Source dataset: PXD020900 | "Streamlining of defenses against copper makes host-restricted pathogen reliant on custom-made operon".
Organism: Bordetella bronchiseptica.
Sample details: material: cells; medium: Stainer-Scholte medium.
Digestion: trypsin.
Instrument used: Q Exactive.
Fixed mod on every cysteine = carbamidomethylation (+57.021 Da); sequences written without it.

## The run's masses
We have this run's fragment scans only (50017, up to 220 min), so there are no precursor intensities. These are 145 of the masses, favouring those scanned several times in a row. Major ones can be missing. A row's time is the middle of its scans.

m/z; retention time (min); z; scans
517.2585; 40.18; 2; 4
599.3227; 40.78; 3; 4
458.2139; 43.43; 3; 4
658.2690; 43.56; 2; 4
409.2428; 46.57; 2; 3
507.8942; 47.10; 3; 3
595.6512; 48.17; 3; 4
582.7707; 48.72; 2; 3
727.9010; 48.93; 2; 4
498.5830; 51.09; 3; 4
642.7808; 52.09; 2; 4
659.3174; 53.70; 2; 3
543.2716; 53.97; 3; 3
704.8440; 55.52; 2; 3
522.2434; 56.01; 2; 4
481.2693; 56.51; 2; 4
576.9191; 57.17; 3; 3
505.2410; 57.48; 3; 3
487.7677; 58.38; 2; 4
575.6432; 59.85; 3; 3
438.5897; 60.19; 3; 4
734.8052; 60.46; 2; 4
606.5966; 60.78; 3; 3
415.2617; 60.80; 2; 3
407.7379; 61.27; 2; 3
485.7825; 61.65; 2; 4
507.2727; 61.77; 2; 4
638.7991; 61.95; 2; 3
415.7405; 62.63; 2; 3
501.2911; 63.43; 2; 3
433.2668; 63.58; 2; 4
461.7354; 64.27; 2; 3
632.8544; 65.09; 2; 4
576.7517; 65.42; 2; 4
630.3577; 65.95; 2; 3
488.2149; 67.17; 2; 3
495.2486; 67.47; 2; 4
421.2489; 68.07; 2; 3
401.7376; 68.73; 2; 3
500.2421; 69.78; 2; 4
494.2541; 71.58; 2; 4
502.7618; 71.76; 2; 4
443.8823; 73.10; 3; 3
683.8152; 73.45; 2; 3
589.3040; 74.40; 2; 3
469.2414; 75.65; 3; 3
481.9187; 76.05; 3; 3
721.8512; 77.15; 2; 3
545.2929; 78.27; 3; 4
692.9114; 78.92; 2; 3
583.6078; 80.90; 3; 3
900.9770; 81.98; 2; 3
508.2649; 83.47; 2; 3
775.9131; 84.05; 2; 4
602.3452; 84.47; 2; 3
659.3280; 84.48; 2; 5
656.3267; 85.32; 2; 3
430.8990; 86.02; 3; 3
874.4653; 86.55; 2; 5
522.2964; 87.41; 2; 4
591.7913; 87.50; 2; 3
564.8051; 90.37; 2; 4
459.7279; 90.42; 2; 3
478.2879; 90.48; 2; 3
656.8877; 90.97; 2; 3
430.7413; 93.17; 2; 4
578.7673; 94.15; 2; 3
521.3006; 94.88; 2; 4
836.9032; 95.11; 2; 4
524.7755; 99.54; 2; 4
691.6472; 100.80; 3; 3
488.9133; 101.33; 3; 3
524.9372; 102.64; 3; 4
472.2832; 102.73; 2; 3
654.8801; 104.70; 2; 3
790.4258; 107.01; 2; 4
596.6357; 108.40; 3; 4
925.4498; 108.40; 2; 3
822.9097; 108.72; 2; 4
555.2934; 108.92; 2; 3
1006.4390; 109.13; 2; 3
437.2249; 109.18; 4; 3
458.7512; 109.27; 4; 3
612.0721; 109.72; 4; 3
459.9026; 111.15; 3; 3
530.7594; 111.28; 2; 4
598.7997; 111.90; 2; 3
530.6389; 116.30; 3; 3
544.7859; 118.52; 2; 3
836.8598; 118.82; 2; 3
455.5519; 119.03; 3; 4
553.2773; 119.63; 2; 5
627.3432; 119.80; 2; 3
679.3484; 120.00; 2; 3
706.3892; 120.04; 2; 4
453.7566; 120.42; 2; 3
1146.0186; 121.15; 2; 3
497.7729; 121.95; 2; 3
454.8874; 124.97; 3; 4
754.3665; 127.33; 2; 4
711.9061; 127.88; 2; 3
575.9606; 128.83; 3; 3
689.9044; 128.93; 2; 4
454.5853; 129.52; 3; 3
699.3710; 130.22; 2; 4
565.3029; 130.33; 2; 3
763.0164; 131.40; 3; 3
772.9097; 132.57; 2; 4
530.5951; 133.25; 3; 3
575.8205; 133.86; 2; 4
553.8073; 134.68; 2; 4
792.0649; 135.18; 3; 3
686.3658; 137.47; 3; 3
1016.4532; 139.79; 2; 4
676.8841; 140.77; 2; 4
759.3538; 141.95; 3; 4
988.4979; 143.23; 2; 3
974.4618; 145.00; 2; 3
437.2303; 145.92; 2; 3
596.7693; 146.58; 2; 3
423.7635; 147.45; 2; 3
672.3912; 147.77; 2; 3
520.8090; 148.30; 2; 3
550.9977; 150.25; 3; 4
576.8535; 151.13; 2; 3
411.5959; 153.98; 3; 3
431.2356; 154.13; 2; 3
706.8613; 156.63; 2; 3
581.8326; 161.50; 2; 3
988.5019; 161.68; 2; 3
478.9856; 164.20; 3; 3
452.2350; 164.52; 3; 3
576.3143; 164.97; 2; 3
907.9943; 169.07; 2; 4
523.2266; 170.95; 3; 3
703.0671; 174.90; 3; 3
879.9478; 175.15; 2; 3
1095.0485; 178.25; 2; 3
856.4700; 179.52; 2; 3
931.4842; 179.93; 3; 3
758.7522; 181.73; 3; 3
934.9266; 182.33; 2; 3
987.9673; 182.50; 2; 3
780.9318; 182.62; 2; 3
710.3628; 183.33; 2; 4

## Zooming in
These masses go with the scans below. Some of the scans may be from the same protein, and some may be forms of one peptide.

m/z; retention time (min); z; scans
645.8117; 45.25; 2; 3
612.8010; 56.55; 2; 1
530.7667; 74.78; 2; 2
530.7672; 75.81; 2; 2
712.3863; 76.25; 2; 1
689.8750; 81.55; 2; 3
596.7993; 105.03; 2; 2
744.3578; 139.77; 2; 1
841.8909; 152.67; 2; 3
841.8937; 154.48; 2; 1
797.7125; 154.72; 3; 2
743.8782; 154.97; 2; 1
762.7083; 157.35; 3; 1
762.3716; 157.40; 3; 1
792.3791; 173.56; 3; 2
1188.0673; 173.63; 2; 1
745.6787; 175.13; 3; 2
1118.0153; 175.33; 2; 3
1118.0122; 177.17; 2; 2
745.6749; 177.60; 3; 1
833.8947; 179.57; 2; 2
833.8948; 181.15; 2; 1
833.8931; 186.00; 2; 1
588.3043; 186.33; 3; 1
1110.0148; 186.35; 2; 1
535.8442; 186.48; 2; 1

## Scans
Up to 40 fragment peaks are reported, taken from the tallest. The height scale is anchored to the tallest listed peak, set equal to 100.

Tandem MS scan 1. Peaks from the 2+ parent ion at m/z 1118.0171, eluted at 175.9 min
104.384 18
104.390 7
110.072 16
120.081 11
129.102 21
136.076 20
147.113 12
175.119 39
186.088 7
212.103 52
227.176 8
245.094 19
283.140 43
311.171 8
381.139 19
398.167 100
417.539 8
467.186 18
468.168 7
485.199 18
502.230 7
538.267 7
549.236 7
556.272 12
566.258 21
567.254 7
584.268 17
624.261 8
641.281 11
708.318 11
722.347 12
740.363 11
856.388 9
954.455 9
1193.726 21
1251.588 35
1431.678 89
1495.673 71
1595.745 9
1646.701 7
Best match: GVPNADSVPM[Oxidation]PAEVFSTESER
How sure: 90%
Other candidates: none
From: Trigger factor (tig, Q7WK84)
Peak identities:
m/z 398.17: int PNAD
m/z 1431.68: y13-CH4SO
m/z 1495.67: y13
m/z 283.14: int PNA
m/z 175.12: y1
m/z 1251.59: y11
m/z 129.10: a2
m/z 485.20: int PNADS
m/z 584.27: int PNADSV
m/z 722.35: b8-H2O
m/z 740.36: b8
m/z 120.08: immonium F
m/z 708.32: y6
m/z 954.46: y8
m/z 311.17: int VPN
m/z 624.26: b7-NH3
m/z 502.23: y4-H2O

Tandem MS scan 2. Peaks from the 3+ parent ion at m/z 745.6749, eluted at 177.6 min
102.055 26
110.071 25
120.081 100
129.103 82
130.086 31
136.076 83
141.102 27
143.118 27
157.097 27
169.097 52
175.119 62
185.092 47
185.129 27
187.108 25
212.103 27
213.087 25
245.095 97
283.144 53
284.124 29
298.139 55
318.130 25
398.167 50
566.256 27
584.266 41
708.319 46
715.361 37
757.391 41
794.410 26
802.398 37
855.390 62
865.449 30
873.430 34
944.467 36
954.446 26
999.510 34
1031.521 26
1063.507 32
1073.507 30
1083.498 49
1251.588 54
The same neutral mass as scan 1, at another charge, but 2 min later. Recurring here: that scan's y1, y6, y8 and y11.
Best match: GVPNADSVPM[Oxidation]PAEVFSTESER
How sure: 90%
Other candidates: none
From: Trigger factor (tig, Q7WK84)
Peak identities:
m/z 120.08: immonium F
m/z 129.10: a2
m/z 175.12: y1
m/z 855.39: y7
m/z 298.14: int PAE
m/z 1251.59: y11
m/z 398.17: int PNAD
m/z 1083.50: y9
m/z 708.32: y6
m/z 584.27: int PNADSV
m/z 157.10: b2
m/z 102.06: immonium E
m/z 954.45: y8
m/z 318.13: int STE

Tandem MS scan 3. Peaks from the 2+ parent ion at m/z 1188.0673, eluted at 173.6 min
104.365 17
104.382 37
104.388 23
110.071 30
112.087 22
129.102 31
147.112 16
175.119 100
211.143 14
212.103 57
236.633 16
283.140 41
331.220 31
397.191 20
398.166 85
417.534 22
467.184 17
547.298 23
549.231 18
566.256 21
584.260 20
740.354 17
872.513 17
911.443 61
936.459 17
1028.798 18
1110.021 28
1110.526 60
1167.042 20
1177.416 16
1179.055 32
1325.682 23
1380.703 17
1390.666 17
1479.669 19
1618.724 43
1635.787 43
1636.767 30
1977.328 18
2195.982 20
Compared with scan 1, the neutral mass is about 140.10 Da heavier. Recurring here: that scan's b8 and y1. Moved by the same mass: scan 1's y13 to 1635.79 (y14 here).
Best match: GVPNADSVPMPAEVFSTESERR
How sure: 90%
Other candidates: none
From: Trigger factor (tig, Q7WK84)
Peak identities:
m/z 175.12: y1
m/z 398.17: int PNAD
m/z 911.44: y16++
m/z 1110.53: y20++ iso1
m/z 1635.79: y14
m/z 283.14: int PNA
m/z 1179.06: precursor-H2O++
m/z 331.22: y2
m/z 129.10: a2
m/z 1110.02: y20++
m/z 547.30: y4
m/z 112.09: immonium R-NH3
m/z 397.19: int PMPA
m/z 1390.67: y12-NH3
m/z 740.35: b8

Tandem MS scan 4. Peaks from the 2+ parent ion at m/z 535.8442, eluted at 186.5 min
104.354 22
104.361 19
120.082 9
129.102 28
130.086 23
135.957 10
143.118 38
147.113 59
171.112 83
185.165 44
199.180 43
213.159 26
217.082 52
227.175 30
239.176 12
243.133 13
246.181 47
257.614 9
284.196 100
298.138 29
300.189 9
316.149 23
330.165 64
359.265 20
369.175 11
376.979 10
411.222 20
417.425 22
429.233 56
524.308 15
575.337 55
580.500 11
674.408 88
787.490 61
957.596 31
Best match: LGLLVSELVK
How sure: 99%
Other candidates: none
From: Trigger factor (tig, Q7WK84)
Peak identities:
m/z 284.20: b3
m/z 674.41: y6
m/z 171.11: b2
m/z 330.17: int SEL
m/z 787.49: y7
m/z 147.11: y1
m/z 429.23: int LVSE
m/z 575.34: y5
m/z 217.08: int SE
m/z 246.18: y2
m/z 185.17: int LV-CO
m/z 199.18: int LL-CO
m/z 143.12: a2
m/z 957.60: y9
m/z 227.18: int LL
m/z 298.14: int VSE-H2O
m/z 129.10: y1-H2O
m/z 213.16: int LV
m/z 130.09: y1-NH3
m/z 316.15: int VSE
m/z 359.27: y3
m/z 243.13: int EL
m/z 300.19: int LVS

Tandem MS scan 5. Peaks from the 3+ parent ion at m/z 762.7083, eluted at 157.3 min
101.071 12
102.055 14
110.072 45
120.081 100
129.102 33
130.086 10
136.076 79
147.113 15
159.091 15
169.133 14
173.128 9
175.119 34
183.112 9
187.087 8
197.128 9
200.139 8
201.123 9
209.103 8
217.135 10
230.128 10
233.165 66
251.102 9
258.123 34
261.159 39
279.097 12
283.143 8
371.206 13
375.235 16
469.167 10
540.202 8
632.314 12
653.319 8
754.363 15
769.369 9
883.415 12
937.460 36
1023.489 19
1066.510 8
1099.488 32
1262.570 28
Best match: AWLLAHDTDPVEPAHEAAWR as its M+1 isotope
How sure: 90%
Other candidates: none
From: Release factor glutamine methyltransferase (prmC, A0ABR4RJX9)
Peak identities:
m/z 110.07: immonium H
m/z 937.46: y8
m/z 258.12: b2
m/z 175.12: y1
m/z 1023.49: b9
m/z 159.09: immonium W
m/z 102.06: immonium E
m/z 371.21: b3
m/z 632.31: y5
m/z 469.17: int HDTD
m/z 230.13: a2
m/z 769.37: y6
m/z 1066.51: y9

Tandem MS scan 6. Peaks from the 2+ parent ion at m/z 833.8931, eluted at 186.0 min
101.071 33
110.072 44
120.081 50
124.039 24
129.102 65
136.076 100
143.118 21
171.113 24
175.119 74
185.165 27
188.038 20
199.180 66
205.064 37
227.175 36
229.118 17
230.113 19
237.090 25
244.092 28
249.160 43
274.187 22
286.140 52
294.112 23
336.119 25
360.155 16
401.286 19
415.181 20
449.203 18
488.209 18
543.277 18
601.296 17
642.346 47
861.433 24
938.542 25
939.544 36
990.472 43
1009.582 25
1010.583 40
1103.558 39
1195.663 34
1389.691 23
Best match: VADEKVPFDQLMGM[Oxidation]A
How sure: 98%
Other candidates: none
From: Trigger factor (tig, Q7WK84)
Peak identities:
m/z 286.14: b3
m/z 120.08: immonium F
m/z 642.35: b6
m/z 101.07: immonium Q
m/z 237.09: y2
m/z 171.11: b2
m/z 294.11: y3
m/z 143.12: a2
m/z 415.18: b4
m/z 230.11: y3-CH4SO
m/z 543.28: b5
m/z 601.30: int PFDQL
m/z 360.16: int PFD

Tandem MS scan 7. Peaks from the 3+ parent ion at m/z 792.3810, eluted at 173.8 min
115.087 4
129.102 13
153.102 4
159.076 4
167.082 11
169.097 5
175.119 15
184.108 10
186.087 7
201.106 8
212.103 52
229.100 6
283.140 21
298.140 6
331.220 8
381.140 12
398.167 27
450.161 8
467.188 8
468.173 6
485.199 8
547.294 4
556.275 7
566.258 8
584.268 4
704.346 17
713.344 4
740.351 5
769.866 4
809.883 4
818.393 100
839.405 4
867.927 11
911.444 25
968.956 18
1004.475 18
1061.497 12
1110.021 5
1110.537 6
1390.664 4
Same neutral mass as scan 3, at another charge and at about the same time. Recurring here: scan 3's b8, y1, y2, y4, y16++ and y20++.
Best match: GVPNADSVPMPAEVFSTESERR
How sure: 99%
Other candidates: none
From: Trigger factor (tig, Q7WK84)
Peak identities:
m/z 818.39: y14++
m/z 212.10: int PN
m/z 398.17: int PNAD
m/z 911.44: y16++
m/z 283.14: int PNA
m/z 1004.48: y18++
m/z 968.96: y17++
m/z 704.35: y12++
m/z 175.12: y1
m/z 129.10: a2
m/z 1061.50: y19++
m/z 867.93: y15++
m/z 184.11: int PN-CO
m/z 485.20: int PNADS
m/z 331.22: y2
m/z 201.11: int PM-CO
m/z 186.09: int NA
m/z 298.14: int PAE
m/z 229.10: int PM
m/z 169.10: int PA
m/z 740.35: b8
m/z 1110.02: y20++
m/z 809.88: y14-NH3++
m/z 769.87: y13++
m/z 1390.66: y12-NH3
m/z 584.27: int PNADSV
m/z 547.29: y4

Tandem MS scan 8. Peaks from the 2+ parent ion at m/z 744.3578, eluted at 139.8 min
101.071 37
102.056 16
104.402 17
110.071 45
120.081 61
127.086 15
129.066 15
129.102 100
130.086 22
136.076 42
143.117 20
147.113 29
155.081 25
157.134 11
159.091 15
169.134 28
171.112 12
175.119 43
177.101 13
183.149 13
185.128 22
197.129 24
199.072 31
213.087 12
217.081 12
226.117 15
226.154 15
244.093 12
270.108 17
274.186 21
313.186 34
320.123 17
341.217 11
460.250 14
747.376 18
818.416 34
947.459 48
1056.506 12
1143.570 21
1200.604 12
Best match: no reliable match

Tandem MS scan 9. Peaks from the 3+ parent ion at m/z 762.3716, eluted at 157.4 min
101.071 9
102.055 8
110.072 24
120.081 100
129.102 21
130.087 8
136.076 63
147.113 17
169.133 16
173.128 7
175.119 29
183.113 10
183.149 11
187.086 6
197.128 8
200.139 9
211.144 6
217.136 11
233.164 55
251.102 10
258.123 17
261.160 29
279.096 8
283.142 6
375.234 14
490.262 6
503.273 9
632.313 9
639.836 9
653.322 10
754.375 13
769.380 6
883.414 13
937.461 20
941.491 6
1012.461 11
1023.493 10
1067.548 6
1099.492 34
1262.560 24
Best match: AWLLAHDTDPVEPAHEAAWR
How sure: 90%
Other candidates: none
From: Release factor glutamine methyltransferase (prmC, A0ABR4RJX9)
Peak identities:
m/z 175.12: y1
m/z 110.07: immonium H
m/z 937.46: y8
m/z 258.12: b2
m/z 1023.49: b9
m/z 503.27: y4
m/z 632.31: y5
m/z 102.06: immonium E
m/z 769.38: y6
Probable second peptide in the scan: LFYSEETYDLSR/2 at m/z 761.86, with b2 261.16, y3 375.23, y4 490.26, y5 653.32, y6 754.38, y7 883.41, y8 1012.46, y9 1099.49, y10 1262.56

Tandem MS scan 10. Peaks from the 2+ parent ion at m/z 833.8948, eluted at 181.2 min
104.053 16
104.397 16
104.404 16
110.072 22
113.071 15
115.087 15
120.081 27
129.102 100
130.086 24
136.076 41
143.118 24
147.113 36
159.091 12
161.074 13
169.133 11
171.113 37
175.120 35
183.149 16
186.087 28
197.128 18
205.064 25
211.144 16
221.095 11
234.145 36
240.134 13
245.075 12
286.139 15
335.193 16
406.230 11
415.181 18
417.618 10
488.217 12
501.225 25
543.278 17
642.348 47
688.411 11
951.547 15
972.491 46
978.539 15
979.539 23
Same precursor as scan 6, but 5 min earlier. A modification may sit on another residue here, which would move the fragments between the two sites. Recurring here: scan 6's b2, b3, b4, b5 and b6.
Best match: VADEKVPFDQLM[Oxidation]GMA
How sure: 85%
Other candidates: none
From: Trigger factor (tig, Q7WK84)
Peak identities:
m/z 642.35: b6
m/z 171.11: b2
m/z 120.08: immonium F
m/z 143.12: a2
m/z 415.18: b4
m/z 543.28: b5
m/z 104.05: immonium M
m/z 286.14: b3
m/z 488.22: int PFDQ
m/z 221.10: y2

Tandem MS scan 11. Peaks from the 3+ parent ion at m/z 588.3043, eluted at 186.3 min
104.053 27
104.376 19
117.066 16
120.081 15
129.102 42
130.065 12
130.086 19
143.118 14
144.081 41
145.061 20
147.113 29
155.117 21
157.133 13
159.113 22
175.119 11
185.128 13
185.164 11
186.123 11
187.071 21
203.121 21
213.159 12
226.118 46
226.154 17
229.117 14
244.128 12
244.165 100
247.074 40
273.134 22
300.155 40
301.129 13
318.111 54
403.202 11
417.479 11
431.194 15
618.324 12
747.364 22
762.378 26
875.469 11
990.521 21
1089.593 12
Best match: GSVMDALVEAGKFDVPK
How sure: 90%
Other candidates: none
From: Trigger factor (tig, Q7WK84)
Peak identities:
m/z 244.17: y2
m/z 318.11: int MDA
m/z 226.12: b3-H2O
m/z 129.10: y1-H2O
m/z 300.16: int DAL
m/z 147.11: y1
m/z 104.05: immonium M
m/z 990.52: y9
m/z 145.06: b2
m/z 130.09: y1-NH3
m/z 226.15: y2-H2O
m/z 117.07: a2
m/z 120.08: immonium F
m/z 431.19: int MDAL
m/z 244.13: b3
m/z 1089.59: y10

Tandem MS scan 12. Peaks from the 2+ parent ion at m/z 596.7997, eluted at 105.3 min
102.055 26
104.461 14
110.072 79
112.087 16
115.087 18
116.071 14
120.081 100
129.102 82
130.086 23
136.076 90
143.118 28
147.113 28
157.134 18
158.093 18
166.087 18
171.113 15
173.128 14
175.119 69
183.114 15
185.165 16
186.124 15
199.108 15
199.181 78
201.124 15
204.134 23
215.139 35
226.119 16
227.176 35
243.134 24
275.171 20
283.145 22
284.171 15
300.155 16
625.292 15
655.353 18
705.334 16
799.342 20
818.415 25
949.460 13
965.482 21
Best match: GSVM[Oxidation]DALVEAGK
How sure: 90%
Other candidates: none
From: Trigger factor (tig, Q7WK84)
Peak identities:
m/z 129.10: y1-H2O
m/z 147.11: y1
m/z 102.06: immonium E
m/z 130.09: y1-NH3
m/z 204.13: y2
m/z 275.17: y3
m/z 226.12: b3-H2O
m/z 186.12: y2-H2O
m/z 949.46: y9

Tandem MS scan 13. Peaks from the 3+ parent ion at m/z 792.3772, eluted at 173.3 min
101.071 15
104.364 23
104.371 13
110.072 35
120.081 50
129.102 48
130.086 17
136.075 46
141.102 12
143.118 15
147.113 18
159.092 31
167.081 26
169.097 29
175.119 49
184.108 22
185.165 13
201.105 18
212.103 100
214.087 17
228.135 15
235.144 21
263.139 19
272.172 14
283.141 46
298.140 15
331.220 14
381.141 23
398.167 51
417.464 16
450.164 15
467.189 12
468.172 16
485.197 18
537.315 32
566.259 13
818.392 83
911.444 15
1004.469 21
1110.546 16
The same neutral mass as scan 3, at another charge and at about the same time. The peaks in common include that scan's y1, y2 and y16++.
Best match: GVPNADSVPMPAEVFSTESERR
How sure: 90%
Other candidates: none
From: Trigger factor (tig, Q7WK84)
Peak identities:
m/z 818.39: y14++
m/z 398.17: int PNAD
m/z 120.08: immonium F
m/z 175.12: y1
m/z 129.10: a2
m/z 283.14: int PNA
m/z 1004.47: y18++
m/z 485.20: int PNADS
m/z 1110.55: y9
m/z 911.44: y16++
m/z 298.14: int PAE
m/z 331.22: y2

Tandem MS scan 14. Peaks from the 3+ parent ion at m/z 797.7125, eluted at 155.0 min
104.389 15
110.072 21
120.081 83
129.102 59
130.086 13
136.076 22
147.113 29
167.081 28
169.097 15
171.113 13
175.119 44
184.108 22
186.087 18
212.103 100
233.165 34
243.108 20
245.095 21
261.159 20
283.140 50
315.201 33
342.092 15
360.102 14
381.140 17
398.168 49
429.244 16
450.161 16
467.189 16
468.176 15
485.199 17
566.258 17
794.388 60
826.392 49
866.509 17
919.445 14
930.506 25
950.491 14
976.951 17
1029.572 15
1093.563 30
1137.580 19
Against scan 7, this peptide measures about 15.99 Da heavier. The peaks in common include that scan's y1. Moved by the same mass, divided by the ion's charge: that scan's y14++ to 826.39, y16++ to 919.45, y17++ to 976.95.
Best match: GVPNADSVPM[Oxidation]PAEVFSTESERR
How sure: 60%
Other candidates: none
From: Trigger factor (tig, Q7WK84), if the peptide is right
Peak identities:
m/z 120.08: immonium F
m/z 794.39: y14-CH4SO++
m/z 129.10: a2
m/z 283.14: int PNA
m/z 826.39: y14++
m/z 398.17: int PNAD
m/z 175.12: y1
m/z 485.20: int PNADS
m/z 976.95: y17++
m/z 919.45: y16++

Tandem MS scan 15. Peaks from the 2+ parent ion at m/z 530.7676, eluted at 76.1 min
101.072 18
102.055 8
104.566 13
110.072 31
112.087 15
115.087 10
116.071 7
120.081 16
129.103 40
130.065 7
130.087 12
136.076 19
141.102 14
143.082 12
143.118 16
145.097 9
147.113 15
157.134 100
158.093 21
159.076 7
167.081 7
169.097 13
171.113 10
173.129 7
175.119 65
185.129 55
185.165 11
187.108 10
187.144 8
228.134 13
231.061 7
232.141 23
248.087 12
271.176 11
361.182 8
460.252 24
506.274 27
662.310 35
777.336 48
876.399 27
Best match: ALVDSDVEGR
How sure: 99%
Other candidates: none
From: Trigger factor (tig, Q7WK84)
Peak identities:
m/z 157.13: a2
m/z 175.12: y1
m/z 185.13: b2
m/z 777.34: y7
m/z 662.31: y6
m/z 876.40: y8
m/z 460.25: y4
m/z 232.14: y2
m/z 158.09: y1-NH3
m/z 112.09: immonium R-NH3
m/z 102.06: immonium E
m/z 361.18: y3

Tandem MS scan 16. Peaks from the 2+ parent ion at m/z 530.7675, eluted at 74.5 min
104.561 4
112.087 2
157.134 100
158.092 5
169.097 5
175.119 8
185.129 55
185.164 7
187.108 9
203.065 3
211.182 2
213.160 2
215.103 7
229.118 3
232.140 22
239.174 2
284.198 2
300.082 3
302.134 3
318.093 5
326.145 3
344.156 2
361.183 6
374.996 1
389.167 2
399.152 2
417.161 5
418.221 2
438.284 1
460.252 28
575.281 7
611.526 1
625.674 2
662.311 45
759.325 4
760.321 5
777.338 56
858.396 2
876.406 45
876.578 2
Same precursor as scan 15, but 2 min earlier. The peaks in common include that scan's b2, y1, y2, y3, y4, y6, y7 and y8.
Best match: ALVDSDVEGR
How sure: 99%
Other candidates: none
From: Trigger factor (tig, Q7WK84)
Peak identities:
m/z 157.13: a2
m/z 777.34: y7
m/z 185.13: b2
m/z 876.41: y8
m/z 662.31: y6
m/z 460.25: y4
m/z 232.14: y2
m/z 187.11: int VD-CO
m/z 175.12: y1
m/z 185.16: int LV-CO
m/z 575.28: y5
m/z 215.10: int VD
m/z 361.18: y3
m/z 417.16: int VDSD
m/z 158.09: y1-NH3
m/z 318.09: int DSD
m/z 759.33: y7-H2O
m/z 302.13: int VDS
m/z 300.08: int DSD-H2O
m/z 229.12: int VE
m/z 203.07: int DS
m/z 858.40: y8-H2O
m/z 344.16: y3-NH3
m/z 112.09: immonium R-NH3
m/z 284.20: b3
m/z 213.16: int LV

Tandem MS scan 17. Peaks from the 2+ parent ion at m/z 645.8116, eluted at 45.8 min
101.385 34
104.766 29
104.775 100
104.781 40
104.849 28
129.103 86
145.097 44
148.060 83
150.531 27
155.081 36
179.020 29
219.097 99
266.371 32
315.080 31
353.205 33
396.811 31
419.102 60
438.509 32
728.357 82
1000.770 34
Best match: KHTASM[Oxidation]VFDAAP
How sure: 60%
Other candidates: none
From: Uncharacterized protein (L490_4501, A0ABR4RLT8), if the peptide is right
Peak identities: no assignments

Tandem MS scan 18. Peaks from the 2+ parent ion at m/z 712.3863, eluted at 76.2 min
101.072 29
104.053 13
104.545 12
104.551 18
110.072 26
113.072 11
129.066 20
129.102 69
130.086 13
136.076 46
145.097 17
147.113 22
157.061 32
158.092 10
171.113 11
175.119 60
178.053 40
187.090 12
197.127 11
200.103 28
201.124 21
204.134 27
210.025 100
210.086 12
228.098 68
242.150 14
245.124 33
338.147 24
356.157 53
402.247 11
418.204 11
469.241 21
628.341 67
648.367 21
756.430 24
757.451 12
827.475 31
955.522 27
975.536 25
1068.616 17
Best match: [Formyl]-QAQLQAKPEQVR
How sure: 90%
Other candidates: none
From: Trigger factor (tig, Q7WK84)
Peak identities:
m/z 228.10: b2
m/z 628.34: y5
m/z 175.12: y1
m/z 356.16: b3
m/z 157.06: b1
m/z 827.48: y7
m/z 101.07: immonium Q
m/z 200.10: a2
m/z 338.15: b3-H2O
m/z 756.43: y6
m/z 469.24: b4
m/z 129.07: a1
m/z 1068.62: y9
m/z 242.15: int QL
m/z 210.09: b2-H2O
m/z 402.25: y3
m/z 158.09: y1-NH3

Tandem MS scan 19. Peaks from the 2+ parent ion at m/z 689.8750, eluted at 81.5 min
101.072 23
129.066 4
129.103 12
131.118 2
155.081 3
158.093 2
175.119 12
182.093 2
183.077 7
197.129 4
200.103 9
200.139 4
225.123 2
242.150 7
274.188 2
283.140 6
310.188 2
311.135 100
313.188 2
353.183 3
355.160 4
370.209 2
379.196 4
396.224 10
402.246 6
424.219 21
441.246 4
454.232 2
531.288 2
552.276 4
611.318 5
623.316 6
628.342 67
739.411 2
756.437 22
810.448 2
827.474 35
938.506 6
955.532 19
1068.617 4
Relative to scan 18, the neutral mass is about 45.02 Da lighter. Recurring here: scan 18's y1, y3, y5, y6, y7 and y9. Moved by the same mass: that scan's b2 to 183.08, b3 to 311.14, b4 to 424.22.
Best match: [Gln->pyro-Glu]-QAQLQAKPEQVR
How sure: 99%
Other candidates: none
From: Trigger factor (tig, Q7WK84)
Peak identities:
m/z 311.14: b3
m/z 628.34: y5
m/z 827.47: y7
m/z 101.07: immonium Q
m/z 756.44: y6
m/z 424.22: b4
m/z 955.53: y8
m/z 175.12: y1
m/z 396.22: a4
m/z 200.10: int AQ
m/z 183.08: b2
m/z 242.15: int QL
m/z 402.25: y3
m/z 623.32: b6
m/z 283.14: a3
m/z 938.51: y8-NH3
m/z 611.32: y5-NH3
m/z 1068.62: y9
m/z 200.14: int AK
m/z 441.25: int AQLQ
m/z 552.28: b5
m/z 355.16: int PEQ
m/z 155.08: a2
m/z 274.19: y2
m/z 158.09: y1-NH3
m/z 531.29: y4
m/z 739.41: y6-NH3
m/z 370.21: y6-NH3++
m/z 810.45: y7-NH3
m/z 454.23: int PEQV
m/z 313.19: int AQL

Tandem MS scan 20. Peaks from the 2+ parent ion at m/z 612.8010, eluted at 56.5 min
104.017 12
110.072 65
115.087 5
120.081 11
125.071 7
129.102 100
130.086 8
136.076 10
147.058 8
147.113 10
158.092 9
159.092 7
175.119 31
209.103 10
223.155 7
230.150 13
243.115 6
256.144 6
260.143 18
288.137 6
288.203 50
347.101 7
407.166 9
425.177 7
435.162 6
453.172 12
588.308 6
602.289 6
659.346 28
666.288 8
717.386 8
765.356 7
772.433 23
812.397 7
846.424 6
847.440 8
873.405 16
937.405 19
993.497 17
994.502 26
Best match: EDAHLAQGDLR
How sure: 99%
Other candidates: none
From: Release factor glutamine methyltransferase (prmC, A0ABR4RJX9)
Peak identities:
m/z 110.07: immonium H
m/z 288.20: y2
m/z 175.12: y1
m/z 659.35: y6
m/z 772.43: y7
m/z 937.41: b9
m/z 453.17: b4
m/z 209.10: int AH
m/z 158.09: y1-NH3
m/z 425.18: a4
m/z 765.36: b7
m/z 588.31: y5
m/z 435.16: b4-H2O

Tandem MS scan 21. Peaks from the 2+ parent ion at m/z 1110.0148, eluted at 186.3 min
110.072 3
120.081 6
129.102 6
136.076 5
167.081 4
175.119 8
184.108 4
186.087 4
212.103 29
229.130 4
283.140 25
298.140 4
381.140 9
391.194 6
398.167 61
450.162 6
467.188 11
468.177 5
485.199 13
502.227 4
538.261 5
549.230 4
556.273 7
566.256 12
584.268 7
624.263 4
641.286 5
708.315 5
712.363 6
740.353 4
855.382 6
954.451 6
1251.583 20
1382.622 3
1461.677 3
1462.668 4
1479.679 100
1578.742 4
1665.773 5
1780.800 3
Compared with scan 2, this peptide measures about 15.99 Da lighter. Recurring here: scan 2's y1, y6, y7, y8 and y11.
Best match: GVPNADSVPMPAEVFSTESER
How sure: 99%
Other candidates: none
From: Trigger factor (tig, Q7WK84)
Peak identities:
m/z 1479.68: y13
m/z 398.17: int PNAD
m/z 212.10: int PN
m/z 283.14: int PNA
m/z 1251.58: y11
m/z 485.20: int PNADS
m/z 175.12: y1
m/z 584.27: int PNADSV
m/z 391.19: y3
m/z 120.08: immonium F
m/z 954.45: y8
m/z 855.38: y7
m/z 129.10: a2
m/z 712.36: a8
m/z 641.29: b7
m/z 1665.77: y15
m/z 708.32: y6
m/z 298.14: int PAE
m/z 1462.67: y13-H2O iso1
m/z 186.09: int NA
m/z 502.23: y4-H2O
m/z 184.11: int PN-CO
m/z 624.26: b7-NH3
m/z 1578.74: y14
m/z 740.35: b8
m/z 1461.68: y13-H2O
m/z 1382.62: y12
m/z 1780.80: y16

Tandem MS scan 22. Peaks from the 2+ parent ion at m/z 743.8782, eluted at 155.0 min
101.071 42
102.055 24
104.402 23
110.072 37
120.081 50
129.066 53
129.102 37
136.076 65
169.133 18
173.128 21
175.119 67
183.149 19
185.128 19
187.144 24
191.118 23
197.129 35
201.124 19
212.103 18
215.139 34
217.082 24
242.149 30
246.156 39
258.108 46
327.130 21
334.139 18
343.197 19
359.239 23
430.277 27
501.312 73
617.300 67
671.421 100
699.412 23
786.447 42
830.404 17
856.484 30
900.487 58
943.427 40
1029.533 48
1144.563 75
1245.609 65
Best match: GALTDENDGLAALAR
How sure: 99%
Other candidates: none
From: Release factor glutamine methyltransferase (prmC, A0ABR4RJX9)
Peak identities:
m/z 671.42: y7
m/z 1144.56: y11
m/z 501.31: y5
m/z 175.12: y1
m/z 1245.61: y12
m/z 900.49: y9
m/z 129.07: b2
m/z 1029.53: y10
m/z 786.45: y8
m/z 101.07: a2
m/z 246.16: y2
m/z 197.13: int LT-H2O
m/z 215.14: int LT
m/z 242.15: b3
m/z 430.28: y4
m/z 187.14: int LT-CO
m/z 217.08: int TD
m/z 102.06: immonium E
m/z 359.24: y3
m/z 185.13: int AL
m/z 343.20: b4

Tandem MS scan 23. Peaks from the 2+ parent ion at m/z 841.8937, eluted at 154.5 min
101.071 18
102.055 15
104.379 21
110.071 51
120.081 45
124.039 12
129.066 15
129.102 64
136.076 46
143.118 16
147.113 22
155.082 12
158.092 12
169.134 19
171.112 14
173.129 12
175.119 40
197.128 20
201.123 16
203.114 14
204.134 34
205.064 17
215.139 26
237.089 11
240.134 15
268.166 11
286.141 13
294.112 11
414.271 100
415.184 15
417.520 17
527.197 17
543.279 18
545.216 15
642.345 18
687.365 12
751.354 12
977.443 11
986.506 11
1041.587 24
Against scan 10, this peptide measures about 16.00 Da heavier. The peaks in common include scan 10's b2, b3, b4, b5 and b6. Moved by the same mass: that scan's y2 to 237.09.
Best match: VADEKVPFDQLM[Oxidation]GM[Oxidation]A
How sure: 99%
Other candidates: none
From: Trigger factor (tig, Q7WK84)
Peak identities:
m/z 120.08: immonium F
m/z 101.07: immonium Q
m/z 543.28: b5
m/z 642.35: b6
m/z 143.12: a2
m/z 102.06: immonium E
m/z 415.18: b4
m/z 171.11: b2
m/z 286.14: b3
m/z 977.44: y9-CH4SO
m/z 294.11: y3
m/z 237.09: y2

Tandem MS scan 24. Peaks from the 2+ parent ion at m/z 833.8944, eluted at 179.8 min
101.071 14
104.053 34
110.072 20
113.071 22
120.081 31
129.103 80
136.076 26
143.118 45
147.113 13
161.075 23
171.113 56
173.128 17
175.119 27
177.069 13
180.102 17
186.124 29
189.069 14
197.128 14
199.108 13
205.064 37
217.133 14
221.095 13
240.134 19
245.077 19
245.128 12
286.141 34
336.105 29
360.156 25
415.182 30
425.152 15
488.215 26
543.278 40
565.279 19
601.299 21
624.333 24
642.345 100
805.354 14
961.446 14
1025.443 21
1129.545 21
The same precursor as scan 10. The peaks in common include that scan's b2, b3, b4, b5, b6 and y2.
Best match: VADEKVPFDQLM[Oxidation]GMA
How sure: 95%
Other candidates: VADEKVPFDQLMGM[Oxidation]A - 5%
These differ only in where the modification sits.
From: Trigger factor (tig, Q7WK84)
Peak identities under the best match:
m/z 642.35: b6
m/z 171.11: b2
m/z 143.12: a2
m/z 543.28: b5
m/z 205.06: int M[Oxidation]G
m/z 286.14: b3
m/z 104.05: immonium M
m/z 120.08: immonium F
m/z 415.18: b4
m/z 336.11: int M[Oxidation]GM
m/z 488.22: int PFDQ
m/z 360.16: int PFD
m/z 624.33: b6-H2O
m/z 161.08: int GM-CO
m/z 1129.55: b10
m/z 601.30: int PFDQL
m/z 1025.44: y9
m/z 565.28: b10++
m/z 245.08: int DE
m/z 425.15: y4
m/z 189.07: int GM
m/z 217.13: int PF-CO
m/z 961.45: y9-CH4SO
m/z 101.07: immonium Q
m/z 197.13: int VP
m/z 177.07: int M[Oxidation]G-CO
m/z 221.10: y2
m/z 245.13: int PF

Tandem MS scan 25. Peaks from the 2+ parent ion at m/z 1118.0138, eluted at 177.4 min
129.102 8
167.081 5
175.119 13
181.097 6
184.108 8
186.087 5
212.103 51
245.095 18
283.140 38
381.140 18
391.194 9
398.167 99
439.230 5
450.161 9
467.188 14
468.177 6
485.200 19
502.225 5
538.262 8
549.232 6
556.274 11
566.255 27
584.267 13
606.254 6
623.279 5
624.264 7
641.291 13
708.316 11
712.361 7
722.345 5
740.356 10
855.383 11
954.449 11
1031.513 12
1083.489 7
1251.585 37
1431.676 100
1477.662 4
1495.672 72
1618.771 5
The same precursor as scan 1, but 2 min later. The peaks in common include scan 1's b8, y1, y6, y8, y11 and y13.
Best match: GVPNADSVPM[Oxidation]PAEVFSTESER
How sure: 99%
Other candidates: none
From: Trigger factor (tig, Q7WK84)
Peak identities:
m/z 1431.68: y13-CH4SO
m/z 398.17: int PNAD
m/z 1495.67: y13
m/z 283.14: int PNA
m/z 1251.59: y11
m/z 485.20: int PNADS
m/z 175.12: y1
m/z 584.27: int PNADSV
m/z 641.29: b7
m/z 954.45: y8
m/z 855.38: y7
m/z 708.32: y6
m/z 740.36: b8
m/z 391.19: y3
m/z 129.10: a2
m/z 712.36: a8
m/z 624.26: b7-NH3
m/z 1083.49: y9
m/z 623.28: b7-H2O
m/z 722.35: b8-H2O
m/z 439.23: b5
m/z 502.23: y4-H2O
m/z 1477.66: y13-H2O

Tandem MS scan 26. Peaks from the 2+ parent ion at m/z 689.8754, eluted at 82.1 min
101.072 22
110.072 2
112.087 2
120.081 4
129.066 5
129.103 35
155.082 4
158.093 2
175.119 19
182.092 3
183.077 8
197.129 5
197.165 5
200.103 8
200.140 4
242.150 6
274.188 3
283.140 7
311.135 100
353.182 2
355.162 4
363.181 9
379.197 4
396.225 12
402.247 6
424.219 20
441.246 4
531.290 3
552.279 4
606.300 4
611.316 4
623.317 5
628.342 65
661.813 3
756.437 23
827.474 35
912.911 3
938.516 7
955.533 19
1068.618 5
Same precursor as scan 19. Shared peaks include scan 19's y2, y3, y4, y5, y6, y7, y8 and y9.
Best match: [Gln->pyro-Glu]-QAQLQAKPEQVR
How sure: 99%
Other candidates: none
From: Trigger factor (tig, Q7WK84)
Peak identities:
m/z 311.14: b3
m/z 628.34: y5
m/z 827.47: y7
m/z 756.44: y6
m/z 101.07: immonium Q
m/z 424.22: b4
m/z 175.12: y1
m/z 955.53: y8
m/z 396.23: a4
m/z 183.08: b2
m/z 200.10: int AQ
m/z 938.52: y8-NH3
m/z 283.14: a3
m/z 242.15: int QL
m/z 402.25: y3
m/z 623.32: b6
m/z 1068.62: y9
m/z 155.08: a2
m/z 552.28: b5
m/z 355.16: int PEQ
m/z 200.14: int AK
m/z 441.25: int AQLQ
m/z 611.32: y5-NH3
m/z 274.19: y2
m/z 531.29: y4
m/z 158.09: y1-NH3
m/z 112.09: immonium R-NH3

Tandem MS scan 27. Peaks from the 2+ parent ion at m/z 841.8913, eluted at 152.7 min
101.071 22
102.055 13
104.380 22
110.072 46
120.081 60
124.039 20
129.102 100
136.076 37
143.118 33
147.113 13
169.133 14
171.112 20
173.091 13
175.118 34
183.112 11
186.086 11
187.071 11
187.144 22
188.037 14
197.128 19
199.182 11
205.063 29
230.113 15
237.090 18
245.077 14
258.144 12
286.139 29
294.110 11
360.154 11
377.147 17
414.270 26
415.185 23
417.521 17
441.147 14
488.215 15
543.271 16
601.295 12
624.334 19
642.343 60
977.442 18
Same precursor as scan 23, but 2 min earlier. The peaks in common include scan 23's b2, b3, b4, b5, b6, y2 and y3.
Best match: VADEKVPFDQLM[Oxidation]GM[Oxidation]A
How sure: 99%
Other candidates: none
From: Trigger factor (tig, Q7WK84)
Peak identities:
m/z 120.08: immonium F
m/z 642.34: b6
m/z 143.12: a2
m/z 286.14: b3
m/z 415.19: b4
m/z 101.07: immonium Q
m/z 171.11: b2
m/z 624.33: b6-H2O
m/z 237.09: y2
m/z 977.44: y9-CH4SO
m/z 377.15: y4-CH4SO
m/z 543.27: b5
m/z 488.22: int PFDQ
m/z 230.11: y3-CH4SO
m/z 441.15: y4
m/z 173.09: y2-CH4SO
m/z 102.06: immonium E
m/z 601.30: int PFDQL
m/z 258.14: a3
m/z 294.11: y3
m/z 360.15: int PFD

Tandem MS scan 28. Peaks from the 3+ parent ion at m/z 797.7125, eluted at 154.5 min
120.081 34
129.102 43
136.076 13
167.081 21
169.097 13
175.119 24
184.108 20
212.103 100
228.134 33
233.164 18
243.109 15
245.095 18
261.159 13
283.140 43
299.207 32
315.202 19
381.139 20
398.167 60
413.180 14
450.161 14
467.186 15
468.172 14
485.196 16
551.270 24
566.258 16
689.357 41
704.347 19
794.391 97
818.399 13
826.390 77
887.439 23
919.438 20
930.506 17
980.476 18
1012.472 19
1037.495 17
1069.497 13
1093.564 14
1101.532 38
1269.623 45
Relative to scan 7, this peptide measures about 15.99 Da heavier. Recurring here: scan 7's y1 and y12++. Shifted by that mass, divided by the ion's charge: that scan's y14++ to 826.39, y16++ to 919.44, y18++ to 1012.47, y19++ to 1069.50.
Best match: GVPNADSVPM[Oxidation]PAEVFSTESERR
How sure: 90%
Other candidates: none
From: Trigger factor (tig, Q7WK84)
Peak identities:
m/z 794.39: y14-CH4SO++
m/z 826.39: y14++
m/z 398.17: int PNAD
m/z 129.10: a2
m/z 283.14: int PNA
m/z 120.08: immonium F
m/z 175.12: y1
m/z 887.44: y16-CH4SO++
m/z 919.44: y16++
m/z 1012.47: y18++
m/z 704.35: y12++
m/z 980.48: y18-CH4SO++
m/z 1037.50: y19-CH4SO++
m/z 485.20: int PNADS
m/z 1069.50: y19++
Probable second peptide in the scan: IGGVPAPWEPGGTTTR/2 at m/z 798.41, with b3 228.13, y7 689.36, y8 818.40, y10 1101.53, y12 1269.62

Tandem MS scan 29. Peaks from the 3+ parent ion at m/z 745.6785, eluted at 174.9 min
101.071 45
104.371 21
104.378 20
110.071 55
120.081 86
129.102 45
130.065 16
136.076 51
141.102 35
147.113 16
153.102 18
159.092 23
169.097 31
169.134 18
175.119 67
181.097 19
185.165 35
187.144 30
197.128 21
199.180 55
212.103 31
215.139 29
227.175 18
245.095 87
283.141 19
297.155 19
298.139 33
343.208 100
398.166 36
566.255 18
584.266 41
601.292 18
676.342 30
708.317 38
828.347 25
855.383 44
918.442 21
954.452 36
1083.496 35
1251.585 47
The same neutral mass as scan 25, in a different charge state, but 3 min earlier. The peaks in common include that scan's y1, y6, y7, y8, y9 and y11.
Best match: GVPNADSVPM[Oxidation]PAEVFSTESER
How sure: 90%
Other candidates: none
From: Trigger factor (tig, Q7WK84)
Peak identities:
m/z 120.08: immonium F
m/z 175.12: y1
m/z 1251.59: y11
m/z 129.10: a2
m/z 855.38: y7
m/z 584.27: int PNADSV
m/z 708.32: y6
m/z 954.45: y8
m/z 398.17: int PNAD
m/z 1083.50: y9
m/z 298.14: int PAE
m/z 283.14: int PNA

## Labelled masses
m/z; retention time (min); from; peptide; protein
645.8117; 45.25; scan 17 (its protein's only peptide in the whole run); KHTASM[Oxidation]VFDAAP (uncertain); Uncharacterized protein (A0ABR4RLT8), if the peptide is right (rests on one peptide)
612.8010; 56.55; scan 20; EDAHLAQGDLR; prmC
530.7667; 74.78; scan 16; ALVDSDVEGR; tig
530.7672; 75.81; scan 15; ALVDSDVEGR; tig
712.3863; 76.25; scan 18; [Formyl]-QAQLQAKPEQVR; tig
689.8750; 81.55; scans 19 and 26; [Gln->pyro-Glu]-QAQLQAKPEQVR; tig
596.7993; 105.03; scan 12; GSVM[Oxidation]DALVEAGK; tig
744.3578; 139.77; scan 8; unknown; -
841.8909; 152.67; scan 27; VADEKVPFDQLM[Oxidation]GM[Oxidation]A; tig
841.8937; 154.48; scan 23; VADEKVPFDQLM[Oxidation]GM[Oxidation]A; tig
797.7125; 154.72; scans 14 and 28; GVPNADSVPM[Oxidation]PAEVFSTESERR; tig
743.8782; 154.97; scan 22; GALTDENDGLAALAR; prmC
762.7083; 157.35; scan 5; AWLLAHDTDPVEPAHEAAWR as its M+1 isotope; prmC
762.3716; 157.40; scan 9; AWLLAHDTDPVEPAHEAAWR; prmC
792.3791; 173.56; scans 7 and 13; GVPNADSVPMPAEVFSTESERR; tig
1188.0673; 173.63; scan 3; GVPNADSVPMPAEVFSTESERR; tig
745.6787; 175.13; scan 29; GVPNADSVPM[Oxidation]PAEVFSTESER; tig
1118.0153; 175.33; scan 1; GVPNADSVPM[Oxidation]PAEVFSTESER; tig
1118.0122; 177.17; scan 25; GVPNADSVPM[Oxidation]PAEVFSTESER; tig
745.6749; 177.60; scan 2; GVPNADSVPM[Oxidation]PAEVFSTESER; tig
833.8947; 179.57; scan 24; VADEKVPFDQLM[Oxidation]GMA (site uncertain); tig
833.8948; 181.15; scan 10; VADEKVPFDQLM[Oxidation]GMA; tig
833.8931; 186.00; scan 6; VADEKVPFDQLMGM[Oxidation]A; tig
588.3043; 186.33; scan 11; GSVMDALVEAGKFDVPK; tig
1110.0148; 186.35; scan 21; GVPNADSVPMPAEVFSTESER; tig
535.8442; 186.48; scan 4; LGLLVSELVK; tig

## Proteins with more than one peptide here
- Scans 1, 2, 3, 4, 6, 7, 10, 11, 12, 13, 15, 16, 18, 19, 21, 23, 24, 25, 26, 27, 28 and 29: 8 peptides of Trigger factor (tig, Q7WK84). These scans cover residues 290-316, 328-349, 352-373 and 422-436 of its 436 residues. Scan 14 may belong here too.
- Scans 5, 9, 20 and 22: 3 peptides of Release factor glutamine methyltransferase (prmC, A0ABR4RJX9). These scans cover residues 31-50, 185-195 and 200-214 of its 270 residues.